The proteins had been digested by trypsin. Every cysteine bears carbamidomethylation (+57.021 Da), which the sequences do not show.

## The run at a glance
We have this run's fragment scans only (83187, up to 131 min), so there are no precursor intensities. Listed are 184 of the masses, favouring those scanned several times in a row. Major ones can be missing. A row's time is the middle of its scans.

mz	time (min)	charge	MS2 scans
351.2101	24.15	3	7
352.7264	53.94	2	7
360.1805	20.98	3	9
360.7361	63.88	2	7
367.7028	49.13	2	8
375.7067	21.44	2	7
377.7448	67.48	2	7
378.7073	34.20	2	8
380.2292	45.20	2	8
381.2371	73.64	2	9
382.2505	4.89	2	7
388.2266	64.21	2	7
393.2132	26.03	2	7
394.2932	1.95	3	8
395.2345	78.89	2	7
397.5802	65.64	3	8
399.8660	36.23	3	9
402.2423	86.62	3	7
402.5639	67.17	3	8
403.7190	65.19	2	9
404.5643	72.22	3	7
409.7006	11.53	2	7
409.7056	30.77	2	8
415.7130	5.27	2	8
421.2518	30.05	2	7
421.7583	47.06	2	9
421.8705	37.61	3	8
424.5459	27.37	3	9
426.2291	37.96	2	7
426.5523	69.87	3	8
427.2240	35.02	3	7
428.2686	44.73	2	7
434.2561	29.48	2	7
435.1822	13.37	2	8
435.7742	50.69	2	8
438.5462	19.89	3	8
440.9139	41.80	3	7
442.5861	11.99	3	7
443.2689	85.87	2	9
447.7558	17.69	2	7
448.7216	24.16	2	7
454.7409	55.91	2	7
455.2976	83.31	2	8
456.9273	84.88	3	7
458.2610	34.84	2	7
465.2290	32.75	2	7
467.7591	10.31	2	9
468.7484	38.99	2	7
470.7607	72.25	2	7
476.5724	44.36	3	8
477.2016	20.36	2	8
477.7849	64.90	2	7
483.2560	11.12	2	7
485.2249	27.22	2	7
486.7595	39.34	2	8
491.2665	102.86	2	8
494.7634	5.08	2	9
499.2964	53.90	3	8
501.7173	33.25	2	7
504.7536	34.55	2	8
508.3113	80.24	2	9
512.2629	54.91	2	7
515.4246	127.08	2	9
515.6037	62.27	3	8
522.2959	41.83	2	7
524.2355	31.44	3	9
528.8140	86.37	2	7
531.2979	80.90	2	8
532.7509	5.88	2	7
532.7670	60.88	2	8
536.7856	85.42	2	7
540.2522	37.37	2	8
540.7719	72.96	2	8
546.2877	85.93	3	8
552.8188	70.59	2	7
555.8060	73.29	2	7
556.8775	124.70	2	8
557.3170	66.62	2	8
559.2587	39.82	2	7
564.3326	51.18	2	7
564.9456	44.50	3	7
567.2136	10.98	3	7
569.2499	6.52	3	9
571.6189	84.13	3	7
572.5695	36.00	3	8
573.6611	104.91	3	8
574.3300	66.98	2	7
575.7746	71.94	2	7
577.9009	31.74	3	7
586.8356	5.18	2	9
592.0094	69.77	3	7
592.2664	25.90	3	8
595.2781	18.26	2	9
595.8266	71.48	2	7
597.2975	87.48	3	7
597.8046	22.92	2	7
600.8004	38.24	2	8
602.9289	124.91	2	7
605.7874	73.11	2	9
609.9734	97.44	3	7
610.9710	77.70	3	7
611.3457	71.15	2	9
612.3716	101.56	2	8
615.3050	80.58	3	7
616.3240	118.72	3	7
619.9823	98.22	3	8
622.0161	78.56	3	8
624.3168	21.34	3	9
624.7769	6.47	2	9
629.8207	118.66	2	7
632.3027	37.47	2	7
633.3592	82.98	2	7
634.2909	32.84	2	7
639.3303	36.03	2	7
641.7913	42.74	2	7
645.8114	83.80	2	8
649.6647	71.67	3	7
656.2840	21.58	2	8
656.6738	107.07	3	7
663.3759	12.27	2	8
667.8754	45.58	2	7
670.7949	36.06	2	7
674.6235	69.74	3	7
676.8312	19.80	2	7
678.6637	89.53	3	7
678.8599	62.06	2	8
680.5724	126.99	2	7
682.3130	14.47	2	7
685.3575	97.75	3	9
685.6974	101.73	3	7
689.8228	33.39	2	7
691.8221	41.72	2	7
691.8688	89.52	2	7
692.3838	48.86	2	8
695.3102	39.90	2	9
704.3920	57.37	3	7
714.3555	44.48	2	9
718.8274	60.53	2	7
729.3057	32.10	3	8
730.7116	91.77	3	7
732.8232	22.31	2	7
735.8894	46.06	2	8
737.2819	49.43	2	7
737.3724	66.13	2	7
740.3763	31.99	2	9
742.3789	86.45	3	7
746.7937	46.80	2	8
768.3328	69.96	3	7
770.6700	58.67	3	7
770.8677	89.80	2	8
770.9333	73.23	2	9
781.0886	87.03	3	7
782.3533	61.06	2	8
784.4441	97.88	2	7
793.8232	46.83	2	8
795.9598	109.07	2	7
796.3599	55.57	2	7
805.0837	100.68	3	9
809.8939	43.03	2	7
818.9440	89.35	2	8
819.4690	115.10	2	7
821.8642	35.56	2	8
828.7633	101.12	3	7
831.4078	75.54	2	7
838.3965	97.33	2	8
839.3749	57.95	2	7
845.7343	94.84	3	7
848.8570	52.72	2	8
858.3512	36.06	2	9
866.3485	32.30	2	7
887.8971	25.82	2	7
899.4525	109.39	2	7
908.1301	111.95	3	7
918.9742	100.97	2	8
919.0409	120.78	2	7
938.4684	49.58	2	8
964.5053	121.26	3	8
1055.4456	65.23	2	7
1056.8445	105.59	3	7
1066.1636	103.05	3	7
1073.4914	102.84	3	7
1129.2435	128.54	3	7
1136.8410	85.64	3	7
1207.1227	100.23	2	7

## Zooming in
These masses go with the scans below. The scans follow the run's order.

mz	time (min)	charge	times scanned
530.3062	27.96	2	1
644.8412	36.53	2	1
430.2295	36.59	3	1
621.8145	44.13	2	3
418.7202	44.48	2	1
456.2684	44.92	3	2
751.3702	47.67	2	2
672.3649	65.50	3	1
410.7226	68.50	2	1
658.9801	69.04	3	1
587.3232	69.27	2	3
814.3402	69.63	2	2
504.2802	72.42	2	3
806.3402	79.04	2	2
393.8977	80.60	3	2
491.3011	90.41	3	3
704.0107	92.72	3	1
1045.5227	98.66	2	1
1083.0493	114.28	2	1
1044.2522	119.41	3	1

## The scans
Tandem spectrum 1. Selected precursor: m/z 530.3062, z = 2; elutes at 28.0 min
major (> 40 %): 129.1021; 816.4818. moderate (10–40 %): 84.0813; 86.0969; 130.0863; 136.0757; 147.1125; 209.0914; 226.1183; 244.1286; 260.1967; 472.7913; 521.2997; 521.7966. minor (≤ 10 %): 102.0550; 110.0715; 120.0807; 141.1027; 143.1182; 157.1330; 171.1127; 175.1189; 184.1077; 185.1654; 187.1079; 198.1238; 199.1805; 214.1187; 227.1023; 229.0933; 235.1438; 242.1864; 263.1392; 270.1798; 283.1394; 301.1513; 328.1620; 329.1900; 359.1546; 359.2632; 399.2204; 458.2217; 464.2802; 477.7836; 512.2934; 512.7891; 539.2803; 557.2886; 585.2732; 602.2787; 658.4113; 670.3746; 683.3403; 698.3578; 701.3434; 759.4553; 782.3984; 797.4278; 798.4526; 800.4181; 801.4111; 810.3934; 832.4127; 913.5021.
Fragment ions: 84.0813 (imm. K-17), 86.0969 (imm. L/I), 102.0550 (imm. E), 129.1021 (y1-18), 130.0863 (y1-17), 143.1182 (internal AV-28), 147.1125 (y1), 171.1127 (internal AV), 226.1183 (b2-18), 227.1023 (b2-17), 242.1864 (y2-18), 244.1286 (b2), 260.1967 (y2), 270.1798 (internal AVV), 283.1394 (b3-18), 301.1513 (b3), 359.1546 (internal GTEA), 359.2632 (y3), 399.2204 (internal EAVV), 464.2802 (y9-17(2+)), 472.7913 (y9(2+)), 521.2997 (precursor-18(2+)), 521.7966 (precursor-17(2+)), 602.2787 (b6), 658.4113 (y6), 683.3403 (b7-18), 701.3434 (b7), 759.4553 (y7), 782.3984 (b8-18), 800.4181 (b8), 816.4818 (y8), 913.5021 (b9)
Candidate: DKGTEAVVLK
Estimated confidence: 99%

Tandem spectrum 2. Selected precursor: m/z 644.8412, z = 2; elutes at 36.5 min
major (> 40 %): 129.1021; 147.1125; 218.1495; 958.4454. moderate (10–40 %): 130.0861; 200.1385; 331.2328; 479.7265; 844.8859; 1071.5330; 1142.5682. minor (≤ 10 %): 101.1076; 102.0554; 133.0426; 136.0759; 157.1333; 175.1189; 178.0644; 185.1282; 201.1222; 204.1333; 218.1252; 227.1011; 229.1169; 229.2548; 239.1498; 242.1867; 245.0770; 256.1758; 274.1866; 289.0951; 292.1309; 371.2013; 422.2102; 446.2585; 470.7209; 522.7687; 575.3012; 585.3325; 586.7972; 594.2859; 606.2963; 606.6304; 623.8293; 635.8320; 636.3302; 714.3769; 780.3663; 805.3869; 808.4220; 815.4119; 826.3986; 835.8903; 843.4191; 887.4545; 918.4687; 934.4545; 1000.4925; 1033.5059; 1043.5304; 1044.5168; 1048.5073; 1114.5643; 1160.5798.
Fragment ions: no assignments
Candidate: unknown

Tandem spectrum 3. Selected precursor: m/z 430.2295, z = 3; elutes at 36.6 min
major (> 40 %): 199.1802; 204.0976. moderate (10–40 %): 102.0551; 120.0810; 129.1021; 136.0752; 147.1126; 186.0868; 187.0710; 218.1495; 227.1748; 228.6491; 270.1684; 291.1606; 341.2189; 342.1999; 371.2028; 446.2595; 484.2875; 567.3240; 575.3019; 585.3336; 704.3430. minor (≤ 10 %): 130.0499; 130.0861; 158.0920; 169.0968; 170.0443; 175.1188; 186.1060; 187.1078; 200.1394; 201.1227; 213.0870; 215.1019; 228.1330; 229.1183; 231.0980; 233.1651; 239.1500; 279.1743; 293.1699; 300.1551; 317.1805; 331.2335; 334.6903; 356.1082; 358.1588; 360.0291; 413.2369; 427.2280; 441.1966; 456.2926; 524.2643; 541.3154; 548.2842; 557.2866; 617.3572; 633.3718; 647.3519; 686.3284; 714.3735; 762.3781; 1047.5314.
Fragment ions: no assignments
Candidate: no peptide assigned

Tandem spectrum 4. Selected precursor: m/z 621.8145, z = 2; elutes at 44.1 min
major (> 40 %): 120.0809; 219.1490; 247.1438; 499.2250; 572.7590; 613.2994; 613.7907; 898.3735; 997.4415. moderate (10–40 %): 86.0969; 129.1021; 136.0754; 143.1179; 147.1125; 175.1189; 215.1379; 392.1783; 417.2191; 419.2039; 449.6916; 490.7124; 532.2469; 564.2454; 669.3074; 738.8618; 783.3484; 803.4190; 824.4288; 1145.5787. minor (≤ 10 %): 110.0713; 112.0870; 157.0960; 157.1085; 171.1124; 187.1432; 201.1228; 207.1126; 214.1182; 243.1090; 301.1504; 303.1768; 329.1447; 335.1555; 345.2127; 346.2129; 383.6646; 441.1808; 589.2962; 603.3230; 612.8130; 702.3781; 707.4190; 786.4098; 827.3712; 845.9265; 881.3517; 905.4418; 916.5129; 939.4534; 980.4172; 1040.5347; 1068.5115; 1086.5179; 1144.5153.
Fragment ions: no assignments
Candidate: no peptide assigned

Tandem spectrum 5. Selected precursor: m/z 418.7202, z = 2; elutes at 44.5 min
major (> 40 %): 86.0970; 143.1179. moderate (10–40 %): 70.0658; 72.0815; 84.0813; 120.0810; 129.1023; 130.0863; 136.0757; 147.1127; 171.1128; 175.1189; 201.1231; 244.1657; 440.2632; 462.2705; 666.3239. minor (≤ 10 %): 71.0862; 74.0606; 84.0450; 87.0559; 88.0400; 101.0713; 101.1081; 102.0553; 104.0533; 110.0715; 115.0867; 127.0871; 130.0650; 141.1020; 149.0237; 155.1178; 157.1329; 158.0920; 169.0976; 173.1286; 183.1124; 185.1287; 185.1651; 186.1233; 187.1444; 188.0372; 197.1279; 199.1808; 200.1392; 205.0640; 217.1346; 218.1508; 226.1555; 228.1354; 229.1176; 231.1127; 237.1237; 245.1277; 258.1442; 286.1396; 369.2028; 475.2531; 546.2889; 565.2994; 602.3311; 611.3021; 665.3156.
Fragment ions: 70.0658 (imm. P), 84.0813 (imm. K-17), 86.0970 (imm. L/I), 101.1081 (imm. K), 104.0533 (imm. M), 120.0810 (imm. F), 129.1023 (y1-18), 130.0863 (y1-17), 143.1179 (a2), 147.1127 (y1), 171.1128 (b2), 200.1392 (a3), 201.1231 (y2-17), 205.0640 (internal GM(+15.99)), 217.1346 (internal PF-28), 218.1508 (y2), 228.1354 (b3), 245.1277 (internal PF), 462.2705 (y4), 602.3311 (y6-64), 666.3239 (y6)
Candidate: GLGM(+15.99)PFAK
Estimated confidence: 95%

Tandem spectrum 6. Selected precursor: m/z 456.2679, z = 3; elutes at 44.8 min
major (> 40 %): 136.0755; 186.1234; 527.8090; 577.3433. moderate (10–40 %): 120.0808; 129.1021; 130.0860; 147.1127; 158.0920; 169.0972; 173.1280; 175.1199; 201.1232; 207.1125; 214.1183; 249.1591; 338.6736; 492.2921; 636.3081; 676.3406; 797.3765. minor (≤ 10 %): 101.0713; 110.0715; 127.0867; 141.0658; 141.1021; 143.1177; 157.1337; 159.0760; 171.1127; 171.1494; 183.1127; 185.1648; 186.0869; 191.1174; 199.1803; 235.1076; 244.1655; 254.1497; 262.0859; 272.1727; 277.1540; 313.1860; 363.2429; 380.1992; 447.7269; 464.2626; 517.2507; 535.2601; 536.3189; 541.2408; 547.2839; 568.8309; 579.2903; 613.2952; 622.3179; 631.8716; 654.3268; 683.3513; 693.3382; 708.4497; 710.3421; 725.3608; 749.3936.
Fragment ions: 143.1177 (internal VA-28), 158.0920 (y1-17), 171.1127 (internal VA), 175.1199 (y1), 186.1234 (a2), 214.1183 (b2), 313.1860 (b3), 363.2429 (y6(2+)), 492.2921 (y9(2+)), 527.8090 (y10(2+)), 568.8309 (y11-17(2+)), 577.3433 (y11(2+)), 708.4497 (y6-17)
Candidate: NVVAGSNPIALRR
Estimated confidence: 90%

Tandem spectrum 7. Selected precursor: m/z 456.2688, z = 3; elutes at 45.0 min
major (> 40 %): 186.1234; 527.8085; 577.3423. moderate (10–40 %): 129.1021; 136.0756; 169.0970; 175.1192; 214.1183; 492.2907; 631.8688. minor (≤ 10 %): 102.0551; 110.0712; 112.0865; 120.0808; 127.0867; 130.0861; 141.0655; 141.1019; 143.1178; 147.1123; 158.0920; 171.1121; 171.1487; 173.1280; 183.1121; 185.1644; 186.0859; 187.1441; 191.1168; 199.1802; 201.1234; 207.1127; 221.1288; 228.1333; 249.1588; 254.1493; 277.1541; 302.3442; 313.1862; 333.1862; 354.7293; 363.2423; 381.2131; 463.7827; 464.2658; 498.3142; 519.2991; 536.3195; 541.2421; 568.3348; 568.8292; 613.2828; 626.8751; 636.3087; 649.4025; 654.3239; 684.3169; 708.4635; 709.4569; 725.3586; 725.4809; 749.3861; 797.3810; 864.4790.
The same precursor as scan 6 and at about the same time. The peaks in common include scan 6's b2, b3, y1, y6(2+), y9(2+), y10(2+) and y11(2+).
Fragment ions: 112.0865 (imm. R-17), 143.1178 (internal VA-28), 158.0920 (y1-17), 171.1121 (internal VA), 175.1192 (y1), 186.1234 (a2), 214.1183 (b2), 228.1333 (internal VAG), 313.1862 (b3), 354.7293 (y6-17(2+)), 363.2423 (y6(2+)), 463.7827 (y8(2+)), 492.2907 (y9(2+)), 498.3142 (y4-17), 519.2991 (y10-17(2+)), 527.8085 (y10(2+)), 568.3348 (y11-18(2+)), 568.8292 (y11-17(2+)), 577.3423 (y11(2+)), 626.8751 (y12(2+)), 725.4809 (y6)
Candidate: NVVAGSNPIALRR
Estimated confidence: 99%

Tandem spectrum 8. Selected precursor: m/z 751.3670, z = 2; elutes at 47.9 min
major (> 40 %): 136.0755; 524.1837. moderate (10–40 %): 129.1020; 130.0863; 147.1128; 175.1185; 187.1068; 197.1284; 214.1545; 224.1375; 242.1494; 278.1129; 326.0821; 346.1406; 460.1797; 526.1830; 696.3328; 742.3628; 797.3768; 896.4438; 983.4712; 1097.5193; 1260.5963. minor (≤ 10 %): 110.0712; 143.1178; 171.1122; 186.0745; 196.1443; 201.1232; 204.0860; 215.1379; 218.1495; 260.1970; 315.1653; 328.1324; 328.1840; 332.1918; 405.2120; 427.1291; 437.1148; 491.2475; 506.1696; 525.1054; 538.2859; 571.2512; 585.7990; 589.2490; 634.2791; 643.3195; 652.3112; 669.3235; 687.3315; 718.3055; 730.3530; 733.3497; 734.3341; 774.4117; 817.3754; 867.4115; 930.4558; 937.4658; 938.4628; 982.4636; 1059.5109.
Fragment ions: 129.1020 (y1-18), 130.0863 (y1-17), 136.0755 (imm. Y), 147.1128 (y1), 187.1068 (internal SV), 201.1232 (y2-17), 214.1545 (a2), 218.1495 (y2), 224.1375 (b2-18), 242.1494 (b2), 278.1129 (internal YN), 315.1653 (y3-17), 332.1918 (y3), 405.2120 (b3), 687.3315 (y12(2+)), 696.3328 (y6), 742.3628 (precursor-18(2+)), 797.3768 (y7), 896.4438 (y8), 983.4712 (y9), 1097.5193 (y10)
Candidate: QLYNSVTSNYNAK
Estimated confidence: 99%

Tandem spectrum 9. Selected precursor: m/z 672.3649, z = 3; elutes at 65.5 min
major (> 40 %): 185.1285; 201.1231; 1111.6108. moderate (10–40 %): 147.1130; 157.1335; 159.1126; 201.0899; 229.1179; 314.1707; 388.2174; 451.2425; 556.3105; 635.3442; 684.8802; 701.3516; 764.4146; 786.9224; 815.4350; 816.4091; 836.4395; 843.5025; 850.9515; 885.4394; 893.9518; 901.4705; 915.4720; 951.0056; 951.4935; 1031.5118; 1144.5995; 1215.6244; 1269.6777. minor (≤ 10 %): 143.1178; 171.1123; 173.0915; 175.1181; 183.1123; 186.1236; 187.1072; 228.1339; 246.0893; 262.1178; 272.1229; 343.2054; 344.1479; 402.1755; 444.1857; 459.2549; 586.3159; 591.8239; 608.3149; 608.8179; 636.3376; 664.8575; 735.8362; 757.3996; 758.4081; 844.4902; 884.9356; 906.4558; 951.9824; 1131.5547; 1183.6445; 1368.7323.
Fragment ions: 147.1130 (y1), 157.1335 (a2), 159.1126 (internal VS-28), 183.1123 (internal TV-18), 185.1285 (b2), 187.1072 (internal VS), 201.1231 (internal TV), 262.1178 (internal GGF), 272.1229 (internal AEA), 314.1707 (b3), 451.2425 (y9(2+)), 556.3105 (y11(2+)), 591.8239 (y12(2+)), 635.3442 (y13(2+)), 684.8802 (y14(2+)), 758.4081 (y15(2+)), 764.4146 (y8), 786.9224 (y16(2+)), 815.4350 (y17(2+)), 850.9515 (y18(2+)), 884.9356 (b19(2+)), 885.4394 (b10-18), 901.4705 (y9), 906.4558 (y19-18(2+)), 915.4720 (y19(2+)), 1111.6108 (y11), 1269.6777 (y13), 1368.7323 (y14)
Candidate: IAEAGGFVSAPIHSSVSGTVK via the M+1 peak
Estimated confidence: 90%

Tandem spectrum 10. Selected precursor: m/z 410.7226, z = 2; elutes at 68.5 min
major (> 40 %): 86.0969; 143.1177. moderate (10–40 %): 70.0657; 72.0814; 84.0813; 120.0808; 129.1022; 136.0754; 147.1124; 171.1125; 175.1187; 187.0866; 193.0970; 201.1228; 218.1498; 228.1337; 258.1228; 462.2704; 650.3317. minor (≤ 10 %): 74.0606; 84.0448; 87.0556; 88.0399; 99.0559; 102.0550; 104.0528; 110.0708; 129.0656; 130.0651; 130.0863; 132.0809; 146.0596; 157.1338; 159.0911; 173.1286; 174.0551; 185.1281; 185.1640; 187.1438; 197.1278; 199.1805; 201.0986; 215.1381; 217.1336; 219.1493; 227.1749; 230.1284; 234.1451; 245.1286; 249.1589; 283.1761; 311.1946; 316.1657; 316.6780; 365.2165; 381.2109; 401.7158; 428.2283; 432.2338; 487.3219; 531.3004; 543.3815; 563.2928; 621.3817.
Relative to scan 5, the neutral mass is about 16.00 Da lighter. Shared peaks include scan 5's b2, b3, y1, y2 and y4. Shifted by that mass: scan 5's y6 to 650.3317.
Fragment ions: 70.0657 (imm. P), 84.0813 (imm. K-17), 86.0969 (imm. L/I), 104.0528 (imm. M), 120.0808 (imm. F), 129.1022 (y1-18), 130.0863 (y1-17), 143.1177 (a2), 147.1124 (y1), 171.1125 (b2), 201.1228 (y2-17), 217.1336 (internal PF-28), 218.1498 (y2), 228.1337 (b3), 245.1286 (internal PF), 316.1657 (internal PFA), 365.2165 (y3), 401.7158 (precursor-18(2+)), 462.2704 (y4), 650.3317 (y6)
Candidate: GLGMPFAK
Estimated confidence: 99%

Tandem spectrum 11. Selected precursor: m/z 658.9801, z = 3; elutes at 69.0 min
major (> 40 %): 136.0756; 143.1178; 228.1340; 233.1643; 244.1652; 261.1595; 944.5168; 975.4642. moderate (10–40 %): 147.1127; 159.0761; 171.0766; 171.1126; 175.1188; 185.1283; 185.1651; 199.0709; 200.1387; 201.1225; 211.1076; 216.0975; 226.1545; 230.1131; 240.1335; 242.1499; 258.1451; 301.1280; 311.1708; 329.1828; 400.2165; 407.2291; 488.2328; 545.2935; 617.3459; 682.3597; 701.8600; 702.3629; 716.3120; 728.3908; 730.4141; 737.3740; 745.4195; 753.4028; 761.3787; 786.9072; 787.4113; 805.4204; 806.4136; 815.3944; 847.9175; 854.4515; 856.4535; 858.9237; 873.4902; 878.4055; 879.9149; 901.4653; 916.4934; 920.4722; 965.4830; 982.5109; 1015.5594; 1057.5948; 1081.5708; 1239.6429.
Fragment ions: 136.0756 (imm. Y), 147.1127 (y1), 199.0709 (b2-17), 216.0975 (b2), 226.1545 (y2-18), 244.1652 (y2), 407.2291 (y3), 847.9175 (y15-64(2+)), 879.9149 (y15(2+)), 920.4722 (y8)
Candidate: TNSM(+15.99)EEAFKDADIVYPK via the M+1 peak
Estimated confidence: 75%

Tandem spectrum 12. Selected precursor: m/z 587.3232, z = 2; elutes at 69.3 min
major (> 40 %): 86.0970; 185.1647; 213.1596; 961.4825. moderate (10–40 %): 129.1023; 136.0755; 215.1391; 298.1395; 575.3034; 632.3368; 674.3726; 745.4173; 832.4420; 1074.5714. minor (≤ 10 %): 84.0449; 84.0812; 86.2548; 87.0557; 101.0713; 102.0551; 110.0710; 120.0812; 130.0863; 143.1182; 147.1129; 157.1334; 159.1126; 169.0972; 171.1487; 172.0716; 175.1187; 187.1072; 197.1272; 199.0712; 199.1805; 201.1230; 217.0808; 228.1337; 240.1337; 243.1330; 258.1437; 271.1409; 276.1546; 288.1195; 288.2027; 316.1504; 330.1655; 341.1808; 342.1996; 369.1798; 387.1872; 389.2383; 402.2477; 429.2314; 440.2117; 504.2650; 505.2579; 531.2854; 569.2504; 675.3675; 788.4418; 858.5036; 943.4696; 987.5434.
Fragment ions: 84.0449 (imm. E-18), 86.0970 (imm. L/I), 87.0557 (imm. N), 102.0551 (imm. E), 159.1126 (a2), 169.0972 (b2-18), 175.1187 (y1), 187.1072 (b2), 298.1395 (b3-18), 316.1504 (b3), 330.1655 (internal SEI), 402.2477 (y3), 429.2314 (b4), 531.2854 (y4), 632.3368 (y5), 745.4173 (y6), 858.5036 (y7), 987.5434 (y8), 1074.5714 (y9)
Candidate: VSEIITELNR
Estimated confidence: 90%

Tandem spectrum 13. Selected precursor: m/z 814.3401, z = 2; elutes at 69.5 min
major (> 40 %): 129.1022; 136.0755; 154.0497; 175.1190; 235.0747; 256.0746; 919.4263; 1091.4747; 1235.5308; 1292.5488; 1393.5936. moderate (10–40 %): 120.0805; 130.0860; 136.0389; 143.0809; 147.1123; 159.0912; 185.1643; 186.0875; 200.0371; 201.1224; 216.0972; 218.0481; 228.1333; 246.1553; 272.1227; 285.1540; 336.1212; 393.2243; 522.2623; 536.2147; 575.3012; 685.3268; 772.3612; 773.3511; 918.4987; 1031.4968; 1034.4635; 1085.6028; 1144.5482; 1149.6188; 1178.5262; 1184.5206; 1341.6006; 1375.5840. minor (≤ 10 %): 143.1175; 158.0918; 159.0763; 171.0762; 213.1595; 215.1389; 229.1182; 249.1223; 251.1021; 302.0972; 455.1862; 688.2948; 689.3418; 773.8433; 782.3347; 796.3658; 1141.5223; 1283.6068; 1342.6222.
Fragment ions: 120.0805 (imm. F), 136.0755 (imm. Y), 158.0918 (y1-17), 159.0763 (internal TG), 171.0762 (b2-64), 175.1190 (y1), 216.0972 (internal TGG), 235.0747 (b2), 246.1553 (y2), 251.1021 (internal SY), 272.1227 (b3-64), 336.1212 (b3), 393.2243 (y3), 522.2623 (y4), 685.3268 (y5), 688.2948 (y13-18(2+)), 772.3612 (y6), 782.3347 (precursor-64(2+)), 919.4263 (y7), 1034.4635 (y8), 1091.4747 (y9), 1235.5308 (y11), 1292.5488 (y12), 1375.5840 (y13-18), 1393.5936 (y13)
Candidate: SM(+15.99)TGGSGDFSYEFAR
Estimated confidence: 99%

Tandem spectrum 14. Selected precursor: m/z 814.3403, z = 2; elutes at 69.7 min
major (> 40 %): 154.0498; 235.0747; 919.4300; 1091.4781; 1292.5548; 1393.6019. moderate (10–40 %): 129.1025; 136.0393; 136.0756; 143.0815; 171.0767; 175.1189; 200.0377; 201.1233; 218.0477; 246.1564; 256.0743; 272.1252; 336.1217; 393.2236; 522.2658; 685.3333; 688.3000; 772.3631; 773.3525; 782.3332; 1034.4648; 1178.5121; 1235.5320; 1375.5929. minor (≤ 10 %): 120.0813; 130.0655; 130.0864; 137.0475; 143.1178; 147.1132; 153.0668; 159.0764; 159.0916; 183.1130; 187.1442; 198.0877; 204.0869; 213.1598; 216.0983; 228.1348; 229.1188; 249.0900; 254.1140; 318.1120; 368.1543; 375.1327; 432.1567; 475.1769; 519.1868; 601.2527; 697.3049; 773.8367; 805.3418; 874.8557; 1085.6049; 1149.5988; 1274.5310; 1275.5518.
Same precursor as scan 13 and at about the same time. The peaks in common include that scan's y5, y6, y7, y8, y9, y11, y12 and y13.
Fragment ions: 120.0813 (imm. F), 136.0756 (imm. Y), 159.0764 (internal TG), 171.0767 (b2-64), 175.1189 (y1), 198.0877 (internal TGG-18), 216.0983 (internal TGG), 235.0747 (b2), 246.1564 (y2), 249.0900 (internal M(+15.99)T), 272.1252 (b3-64), 318.1120 (b3-18), 336.1217 (b3), 375.1327 (b4-18), 393.2236 (y3), 432.1567 (b5-18), 519.1868 (b6-18), 522.2658 (y4), 685.3333 (y5), 688.3000 (y13-18(2+)), 697.3049 (y13(2+)), 772.3631 (y6), 919.4300 (y7), 1034.4648 (y8), 1091.4781 (y9), 1178.5121 (y10), 1235.5320 (y11), 1292.5548 (y12), 1375.5929 (y13-18), 1393.6019 (y13)
Candidate: SM(+15.99)TGGSGDFSYEFAR
Estimated confidence: 99%

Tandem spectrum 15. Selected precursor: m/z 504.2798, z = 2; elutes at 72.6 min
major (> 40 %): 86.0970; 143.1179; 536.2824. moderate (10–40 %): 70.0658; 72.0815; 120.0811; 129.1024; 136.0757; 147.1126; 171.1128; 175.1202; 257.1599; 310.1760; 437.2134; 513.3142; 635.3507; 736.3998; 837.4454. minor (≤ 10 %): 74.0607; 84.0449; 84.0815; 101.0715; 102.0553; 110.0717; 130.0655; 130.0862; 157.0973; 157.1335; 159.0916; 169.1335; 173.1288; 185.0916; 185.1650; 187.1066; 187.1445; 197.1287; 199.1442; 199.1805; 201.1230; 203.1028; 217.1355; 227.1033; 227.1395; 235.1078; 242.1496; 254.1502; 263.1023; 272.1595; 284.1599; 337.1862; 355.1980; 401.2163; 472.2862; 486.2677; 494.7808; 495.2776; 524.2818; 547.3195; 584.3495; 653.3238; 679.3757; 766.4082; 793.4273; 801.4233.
Fragment ions: 72.0815 (imm. V), 74.0607 (imm. T), 86.0970 (imm. L/I), 120.0811 (imm. F), 143.1179 (a2), 171.1128 (b2), 173.1288 (internal TV-28), 175.1202 (y1), 185.0916 (internal TT-18), 199.1442 (internal VV), 201.1230 (internal TV), 203.1028 (internal TT), 235.1078 (internal FD-28), 254.1502 (b3-18), 263.1023 (internal FD), 272.1595 (b3), 355.1980 (b4-18), 437.2134 (y3), 495.2776 (precursor-18(2+)), 536.2824 (y4), 635.3507 (y5), 736.3998 (y6), 837.4454 (y7)
Candidate: GITTVVFDR
Estimated confidence: 99%

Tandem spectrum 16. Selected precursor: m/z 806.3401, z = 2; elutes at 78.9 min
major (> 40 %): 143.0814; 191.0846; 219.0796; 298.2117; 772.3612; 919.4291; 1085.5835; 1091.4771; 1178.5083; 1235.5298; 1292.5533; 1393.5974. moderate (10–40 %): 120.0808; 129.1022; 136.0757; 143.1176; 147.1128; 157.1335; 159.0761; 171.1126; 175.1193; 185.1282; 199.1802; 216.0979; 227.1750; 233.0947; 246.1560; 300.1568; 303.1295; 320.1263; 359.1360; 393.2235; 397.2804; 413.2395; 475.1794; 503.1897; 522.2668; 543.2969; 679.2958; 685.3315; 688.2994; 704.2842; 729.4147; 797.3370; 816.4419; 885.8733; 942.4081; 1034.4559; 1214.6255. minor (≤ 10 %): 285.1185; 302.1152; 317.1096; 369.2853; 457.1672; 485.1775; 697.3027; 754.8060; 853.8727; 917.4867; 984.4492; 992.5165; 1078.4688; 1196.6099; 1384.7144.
Relative to scan 13, this peptide measures about 16.00 Da lighter. Recurring here: scan 13's y5, y6, y7, y8, y9, y11, y12 and y13. Moved by the same mass: scan 13's b2 to 219.0796, b3 to 320.1263.
Fragment ions: 120.0808 (imm. F), 136.0757 (imm. Y), 159.0761 (internal TG), 175.1193 (y1), 191.0846 (a2), 216.0979 (internal TGG), 219.0796 (b2), 233.0947 (internal MT), 246.1560 (y2), 302.1152 (b3-18), 303.1295 (internal TGGS), 317.1096 (internal GSGD), 320.1263 (b3), 359.1360 (b4-18), 393.2235 (y3), 503.1897 (b6-18), 522.2668 (y4), 685.3315 (y5), 688.2994 (y13-18(2+)), 697.3027 (y13(2+)), 772.3612 (y6), 797.3370 (precursor-18(2+)), 919.4291 (y7), 1034.4559 (y8), 1091.4771 (y9), 1178.5083 (y10), 1235.5298 (y11), 1292.5533 (y12), 1393.5974 (y13)
Candidate: SMTGGSGDFSYEFAR
Estimated confidence: 99%

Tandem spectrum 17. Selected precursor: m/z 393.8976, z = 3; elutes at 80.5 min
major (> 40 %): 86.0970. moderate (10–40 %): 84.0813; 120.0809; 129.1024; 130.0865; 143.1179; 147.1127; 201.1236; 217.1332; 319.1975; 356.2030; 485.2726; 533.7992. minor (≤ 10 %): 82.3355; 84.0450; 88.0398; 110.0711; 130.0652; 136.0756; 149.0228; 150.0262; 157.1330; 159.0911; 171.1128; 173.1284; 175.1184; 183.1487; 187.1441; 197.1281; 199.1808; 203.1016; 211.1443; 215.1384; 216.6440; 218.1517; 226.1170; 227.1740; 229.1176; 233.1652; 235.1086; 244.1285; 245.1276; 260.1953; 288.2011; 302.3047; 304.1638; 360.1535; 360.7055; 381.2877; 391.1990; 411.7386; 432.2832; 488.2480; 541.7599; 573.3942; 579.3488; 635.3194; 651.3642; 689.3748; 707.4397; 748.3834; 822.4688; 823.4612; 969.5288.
Fragment ions: 84.0813 (imm. K-17), 86.0970 (imm. L/I), 88.0398 (imm. D), 120.0809 (imm. F), 129.1024 (y1-18), 130.0865 (y1-17), 147.1127 (y1), 183.1487 (a2), 187.1441 (internal LT-28), 197.1281 (internal LT-18), 201.1236 (y2-17), 211.1443 (b2), 215.1384 (internal LT), 216.6440 (y4(2+)), 217.1332 (internal PF-28), 218.1517 (y2), 244.1285 (internal DK), 245.1276 (internal PF), 319.1975 (y3), 356.2030 (y9(3+)), 360.1535 (internal PFD), 391.1990 (internal FDK), 411.7386 (y7(2+)), 432.2832 (y4), 485.2726 (y8(2+)), 488.2480 (internal PFDK), 533.7992 (y9(2+)), 579.3488 (y5), 635.3194 (internal PFDKF), 707.4397 (y6), 822.4688 (y7), 969.5288 (y8)
Candidate: LPFDKFLTAK
Estimated confidence: 50%
Other candidates: LPFDKFITAK, probability 50%
These differ only by I and L, which have the same mass.

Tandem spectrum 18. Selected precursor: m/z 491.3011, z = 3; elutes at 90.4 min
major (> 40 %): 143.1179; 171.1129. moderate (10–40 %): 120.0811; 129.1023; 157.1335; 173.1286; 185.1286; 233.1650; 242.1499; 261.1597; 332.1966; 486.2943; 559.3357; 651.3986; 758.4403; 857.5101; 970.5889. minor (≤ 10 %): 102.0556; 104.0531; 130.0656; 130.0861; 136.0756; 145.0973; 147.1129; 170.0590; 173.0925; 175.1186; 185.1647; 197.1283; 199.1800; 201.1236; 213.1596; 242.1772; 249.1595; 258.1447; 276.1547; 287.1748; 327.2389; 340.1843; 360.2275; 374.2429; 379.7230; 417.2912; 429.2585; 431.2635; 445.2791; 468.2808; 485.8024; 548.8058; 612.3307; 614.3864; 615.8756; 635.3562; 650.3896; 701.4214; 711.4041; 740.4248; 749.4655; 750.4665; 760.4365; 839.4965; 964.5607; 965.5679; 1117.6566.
Fragment ions: 102.0556 (imm. E), 120.0811 (imm. F), 129.1023 (y1-18), 130.0656 (y2-17(2+)), 130.0861 (y1-17), 143.1179 (a2), 147.1129 (y1), 157.1335 (internal LA-28), 171.1129 (b2), 185.1286 (internal LA), 185.1647 (internal IV-28), 213.1596 (internal IV), 233.1650 (internal LF-28), 242.1499 (b3), 258.1447 (y2-18), 261.1597 (internal LF), 276.1547 (y2), 332.1966 (internal ALF), 340.1843 (internal PLE), 360.2275 (internal FIV), 374.2429 (internal LFI), 379.7230 (y7(2+)), 429.2585 (y8(2+)), 445.2791 (internal LALF), 468.2808 (y4-18), 485.8024 (y9(2+)), 486.2943 (y4), 559.3357 (y10(2+)), 614.3864 (y5), 615.8756 (y11(2+)), 651.3986 (y12(2+)), 701.4214 (y6), 740.4248 (y7-18), 758.4403 (y7), 839.4965 (y8-18), 857.5101 (y8), 970.5889 (y9), 1117.6566 (y10)
Candidate: GLALFIVGSKPLEK
Estimated confidence: 99%

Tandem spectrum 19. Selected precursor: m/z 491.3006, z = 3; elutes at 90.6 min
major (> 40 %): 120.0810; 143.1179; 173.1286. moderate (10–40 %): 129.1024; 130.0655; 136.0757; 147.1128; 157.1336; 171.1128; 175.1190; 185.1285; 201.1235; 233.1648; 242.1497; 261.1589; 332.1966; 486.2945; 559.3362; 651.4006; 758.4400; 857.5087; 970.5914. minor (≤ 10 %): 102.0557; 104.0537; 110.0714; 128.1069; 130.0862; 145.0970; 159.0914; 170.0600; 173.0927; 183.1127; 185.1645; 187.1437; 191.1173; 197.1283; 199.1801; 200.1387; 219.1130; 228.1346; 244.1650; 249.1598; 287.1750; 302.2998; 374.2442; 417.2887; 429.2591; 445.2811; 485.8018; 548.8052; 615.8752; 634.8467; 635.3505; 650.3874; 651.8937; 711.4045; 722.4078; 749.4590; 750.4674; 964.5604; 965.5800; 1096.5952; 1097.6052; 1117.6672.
The same precursor as scan 18 and at about the same time. The peaks in common include that scan's y8, y8(2+), y9, y9(2+), y10, y10(2+), y11(2+) and y12(2+).
Fragment ions: 102.0557 (imm. E), 120.0810 (imm. F), 129.1024 (y1-18), 130.0655 (y2-17(2+)), 130.0862 (y1-17), 143.1179 (a2), 147.1128 (y1), 157.1336 (internal LA-28), 171.1128 (b2), 185.1285 (internal LA), 233.1648 (internal LF-28), 242.1497 (b3), 261.1589 (internal LF), 332.1966 (internal ALF), 374.2442 (internal LFI), 429.2591 (y8(2+)), 445.2811 (internal LALF), 485.8018 (y9(2+)), 486.2945 (y4), 559.3362 (y10(2+)), 615.8752 (y11(2+)), 651.4006 (y12(2+)), 758.4400 (y7), 857.5087 (y8), 970.5914 (y9), 1117.6672 (y10)
Candidate: GLALFIVGSKPLEK
Estimated confidence: 99%

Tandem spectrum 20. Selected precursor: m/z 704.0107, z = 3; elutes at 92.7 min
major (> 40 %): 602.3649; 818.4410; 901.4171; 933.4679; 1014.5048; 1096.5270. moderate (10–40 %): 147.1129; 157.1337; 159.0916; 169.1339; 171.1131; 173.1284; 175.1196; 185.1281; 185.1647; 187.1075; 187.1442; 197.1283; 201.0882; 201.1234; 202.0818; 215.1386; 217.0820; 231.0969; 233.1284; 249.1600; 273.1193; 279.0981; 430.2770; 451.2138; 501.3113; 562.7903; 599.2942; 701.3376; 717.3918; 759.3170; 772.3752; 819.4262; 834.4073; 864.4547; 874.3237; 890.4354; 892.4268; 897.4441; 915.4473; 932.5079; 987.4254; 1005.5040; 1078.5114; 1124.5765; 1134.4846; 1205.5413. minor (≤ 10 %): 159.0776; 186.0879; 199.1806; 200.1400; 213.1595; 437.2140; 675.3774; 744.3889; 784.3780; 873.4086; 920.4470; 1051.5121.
Fragment ions: 157.1337 (internal AI-28), 171.1131 (b2), 175.1196 (y1), 185.1281 (internal AI), 201.0882 (internal AE), 217.0820 (internal DT), 279.0981 (internal YD), 430.2770 (y4), 451.2138 (b8(2+)), 501.3113 (y5), 602.3649 (y6), 701.3376 (b6), 717.3918 (y7), 772.3752 (b7), 818.4410 (y8), 892.4268 (y16(2+)), 901.4171 (b8), 915.4473 (y9-18), 933.4679 (y9), 1014.5048 (b9), 1078.5114 (y10-18), 1096.5270 (y10)
Candidate: GIRDCVAEIYDTDTAAAIR
Estimated confidence: 99%

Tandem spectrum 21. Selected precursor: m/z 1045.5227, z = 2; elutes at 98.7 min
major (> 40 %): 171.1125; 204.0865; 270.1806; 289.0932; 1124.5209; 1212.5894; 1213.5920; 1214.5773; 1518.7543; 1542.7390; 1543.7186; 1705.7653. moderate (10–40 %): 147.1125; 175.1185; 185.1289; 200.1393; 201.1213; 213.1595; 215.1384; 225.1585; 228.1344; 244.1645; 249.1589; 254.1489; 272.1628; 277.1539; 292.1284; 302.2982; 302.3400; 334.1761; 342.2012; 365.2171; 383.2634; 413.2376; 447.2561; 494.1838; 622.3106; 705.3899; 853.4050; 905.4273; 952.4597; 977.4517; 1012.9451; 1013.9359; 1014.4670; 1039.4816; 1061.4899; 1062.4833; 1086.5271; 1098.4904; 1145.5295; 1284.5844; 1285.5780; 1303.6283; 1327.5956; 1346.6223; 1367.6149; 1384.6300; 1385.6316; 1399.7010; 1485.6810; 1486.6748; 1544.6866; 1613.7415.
Fragment ions: 147.1125 (y1), 171.1125 (b2), 200.1393 (y2-18), 201.1213 (y2-17), 270.1806 (b3), 334.1761 (internal LYG), 365.2171 (y3), 383.2634 (b4), 447.2561 (internal AVLY), 622.3106 (y6), 952.4597 (y10), 1212.5894 (y12), 1213.5920 (y12 13C), 1367.6149 (y14-17), 1384.6300 (y14), 1385.6316 (y14 13C), 1485.6810 (y15), 1486.6748 (y15 13C), 1705.7653 (y17)
Candidate: VAVLYGTGDPYSSGVGEAFAK via the M+2 peak
Estimated confidence: 99%

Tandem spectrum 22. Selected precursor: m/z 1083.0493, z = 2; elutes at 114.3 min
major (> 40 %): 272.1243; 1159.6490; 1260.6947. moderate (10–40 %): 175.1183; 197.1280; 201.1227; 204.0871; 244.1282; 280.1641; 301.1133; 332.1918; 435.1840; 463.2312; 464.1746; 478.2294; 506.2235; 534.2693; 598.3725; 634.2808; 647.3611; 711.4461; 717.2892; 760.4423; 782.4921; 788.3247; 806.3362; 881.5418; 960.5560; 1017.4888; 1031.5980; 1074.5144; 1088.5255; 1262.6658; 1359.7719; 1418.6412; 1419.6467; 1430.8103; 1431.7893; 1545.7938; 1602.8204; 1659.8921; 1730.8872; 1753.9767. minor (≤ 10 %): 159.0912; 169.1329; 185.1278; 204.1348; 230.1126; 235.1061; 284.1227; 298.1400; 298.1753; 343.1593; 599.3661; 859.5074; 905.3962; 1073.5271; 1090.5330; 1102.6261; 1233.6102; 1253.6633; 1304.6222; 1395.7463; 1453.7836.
Fragment ions: 185.1278 (internal LA), 201.1227 (internal VT), 204.1348 (y2), 230.1126 (internal TGA), 235.1061 (internal YA), 244.1282 (a3), 272.1243 (b3), 301.1133 (internal AGGD), 332.1918 (y4), 343.1593 (internal GDAV), 435.1840 (b4), 463.2312 (y5), 478.2294 (a5), 506.2235 (b5), 534.2693 (y6), 647.3611 (y7), 717.2892 (b8-18), 760.4423 (y8), 788.3247 (b9-18), 806.3362 (b9), 859.5074 (y9), 905.3962 (b10), 960.5560 (y10), 1031.5980 (y11), 1074.5144 (precursor-17(2+)), 1102.6261 (y12), 1159.6490 (y13), 1260.6947 (y14), 1359.7719 (y15), 1430.8103 (y16), 1602.8204 (y18), 1659.8921 (y19), 1730.8872 (y20)
Candidate: DGVYAGGDAVTGAATVILAMGAGK
Estimated confidence: 99%

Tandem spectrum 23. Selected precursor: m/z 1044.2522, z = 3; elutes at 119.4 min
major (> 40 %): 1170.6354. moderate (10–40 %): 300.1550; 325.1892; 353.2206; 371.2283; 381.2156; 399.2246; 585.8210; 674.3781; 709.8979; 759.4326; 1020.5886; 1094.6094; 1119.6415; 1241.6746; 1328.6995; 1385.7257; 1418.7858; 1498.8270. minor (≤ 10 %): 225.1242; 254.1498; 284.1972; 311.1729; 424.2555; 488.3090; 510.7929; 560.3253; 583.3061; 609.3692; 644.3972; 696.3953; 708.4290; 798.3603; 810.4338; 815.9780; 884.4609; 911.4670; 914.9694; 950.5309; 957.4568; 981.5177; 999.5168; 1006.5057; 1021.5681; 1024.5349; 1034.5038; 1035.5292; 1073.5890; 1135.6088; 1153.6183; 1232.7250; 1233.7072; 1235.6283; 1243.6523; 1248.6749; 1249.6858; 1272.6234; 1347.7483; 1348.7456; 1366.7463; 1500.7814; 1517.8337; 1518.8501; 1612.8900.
Fragment ions: 225.1242 (b2-18), 254.1498 (internal GVP), 284.1972 (internal AVI), 300.1550 (b3), 325.1892 (internal PGVA), 371.2283 (a4), 381.2156 (b4-18), 399.2246 (b4), 424.2555 (internal PGVAV), 488.3090 (y4), 583.3061 (internal PLVTGD), 585.8210 (y11(2+)), 644.3972 (y6), 708.4290 (b7), 884.4609 (y8-17), 981.5177 (b10), 1073.5890 (y10), 1094.6094 (b11), 1153.6183 (y11-17), 1170.6354 (y11), 1241.6746 (y12), 1248.6749 (b13), 1249.6858 (b13 13C), 1328.6995 (y13), 1347.7483 (b14), 1348.7456 (b14 13C), 1385.7257 (y14), 1418.7858 (b15)
Candidate: ELGVPLVTGDIPGVAVILGSAPTAQEGVDLIK via the M+2 peak
Estimated confidence: 99%

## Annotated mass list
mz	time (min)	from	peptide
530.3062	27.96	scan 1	DKGTEAVVLK
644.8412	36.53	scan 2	unassigned
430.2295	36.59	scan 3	unassigned
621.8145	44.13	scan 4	unassigned
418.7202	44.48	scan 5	GLGM(+15.99)PFAK
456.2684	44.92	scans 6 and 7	NVVAGSNPIALRR
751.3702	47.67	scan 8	QLYNSVTSNYNAK
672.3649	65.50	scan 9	IAEAGGFVSAPIHSSVSGTVK via the M+1 peak
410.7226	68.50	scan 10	GLGMPFAK
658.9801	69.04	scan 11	TNSM(+15.99)EEAFKDADIVYPK via the M+1 peak (uncertain)
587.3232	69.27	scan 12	VSEIITELNR
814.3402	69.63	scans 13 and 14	SM(+15.99)TGGSGDFSYEFAR
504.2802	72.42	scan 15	GITTVVFDR
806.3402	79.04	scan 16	SMTGGSGDFSYEFAR
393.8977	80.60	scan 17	LPFDKFLTAK (I or L uncertain)
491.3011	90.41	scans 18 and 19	GLALFIVGSKPLEK
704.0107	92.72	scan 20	GIRDCVAEIYDTDTAAAIR
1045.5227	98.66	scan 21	VAVLYGTGDPYSSGVGEAFAK via the M+2 peak
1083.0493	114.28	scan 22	DGVYAGGDAVTGAATVILAMGAGK
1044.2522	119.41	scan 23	ELGVPLVTGDIPGVAVILGSAPTAQEGVDLIK via the M+2 peak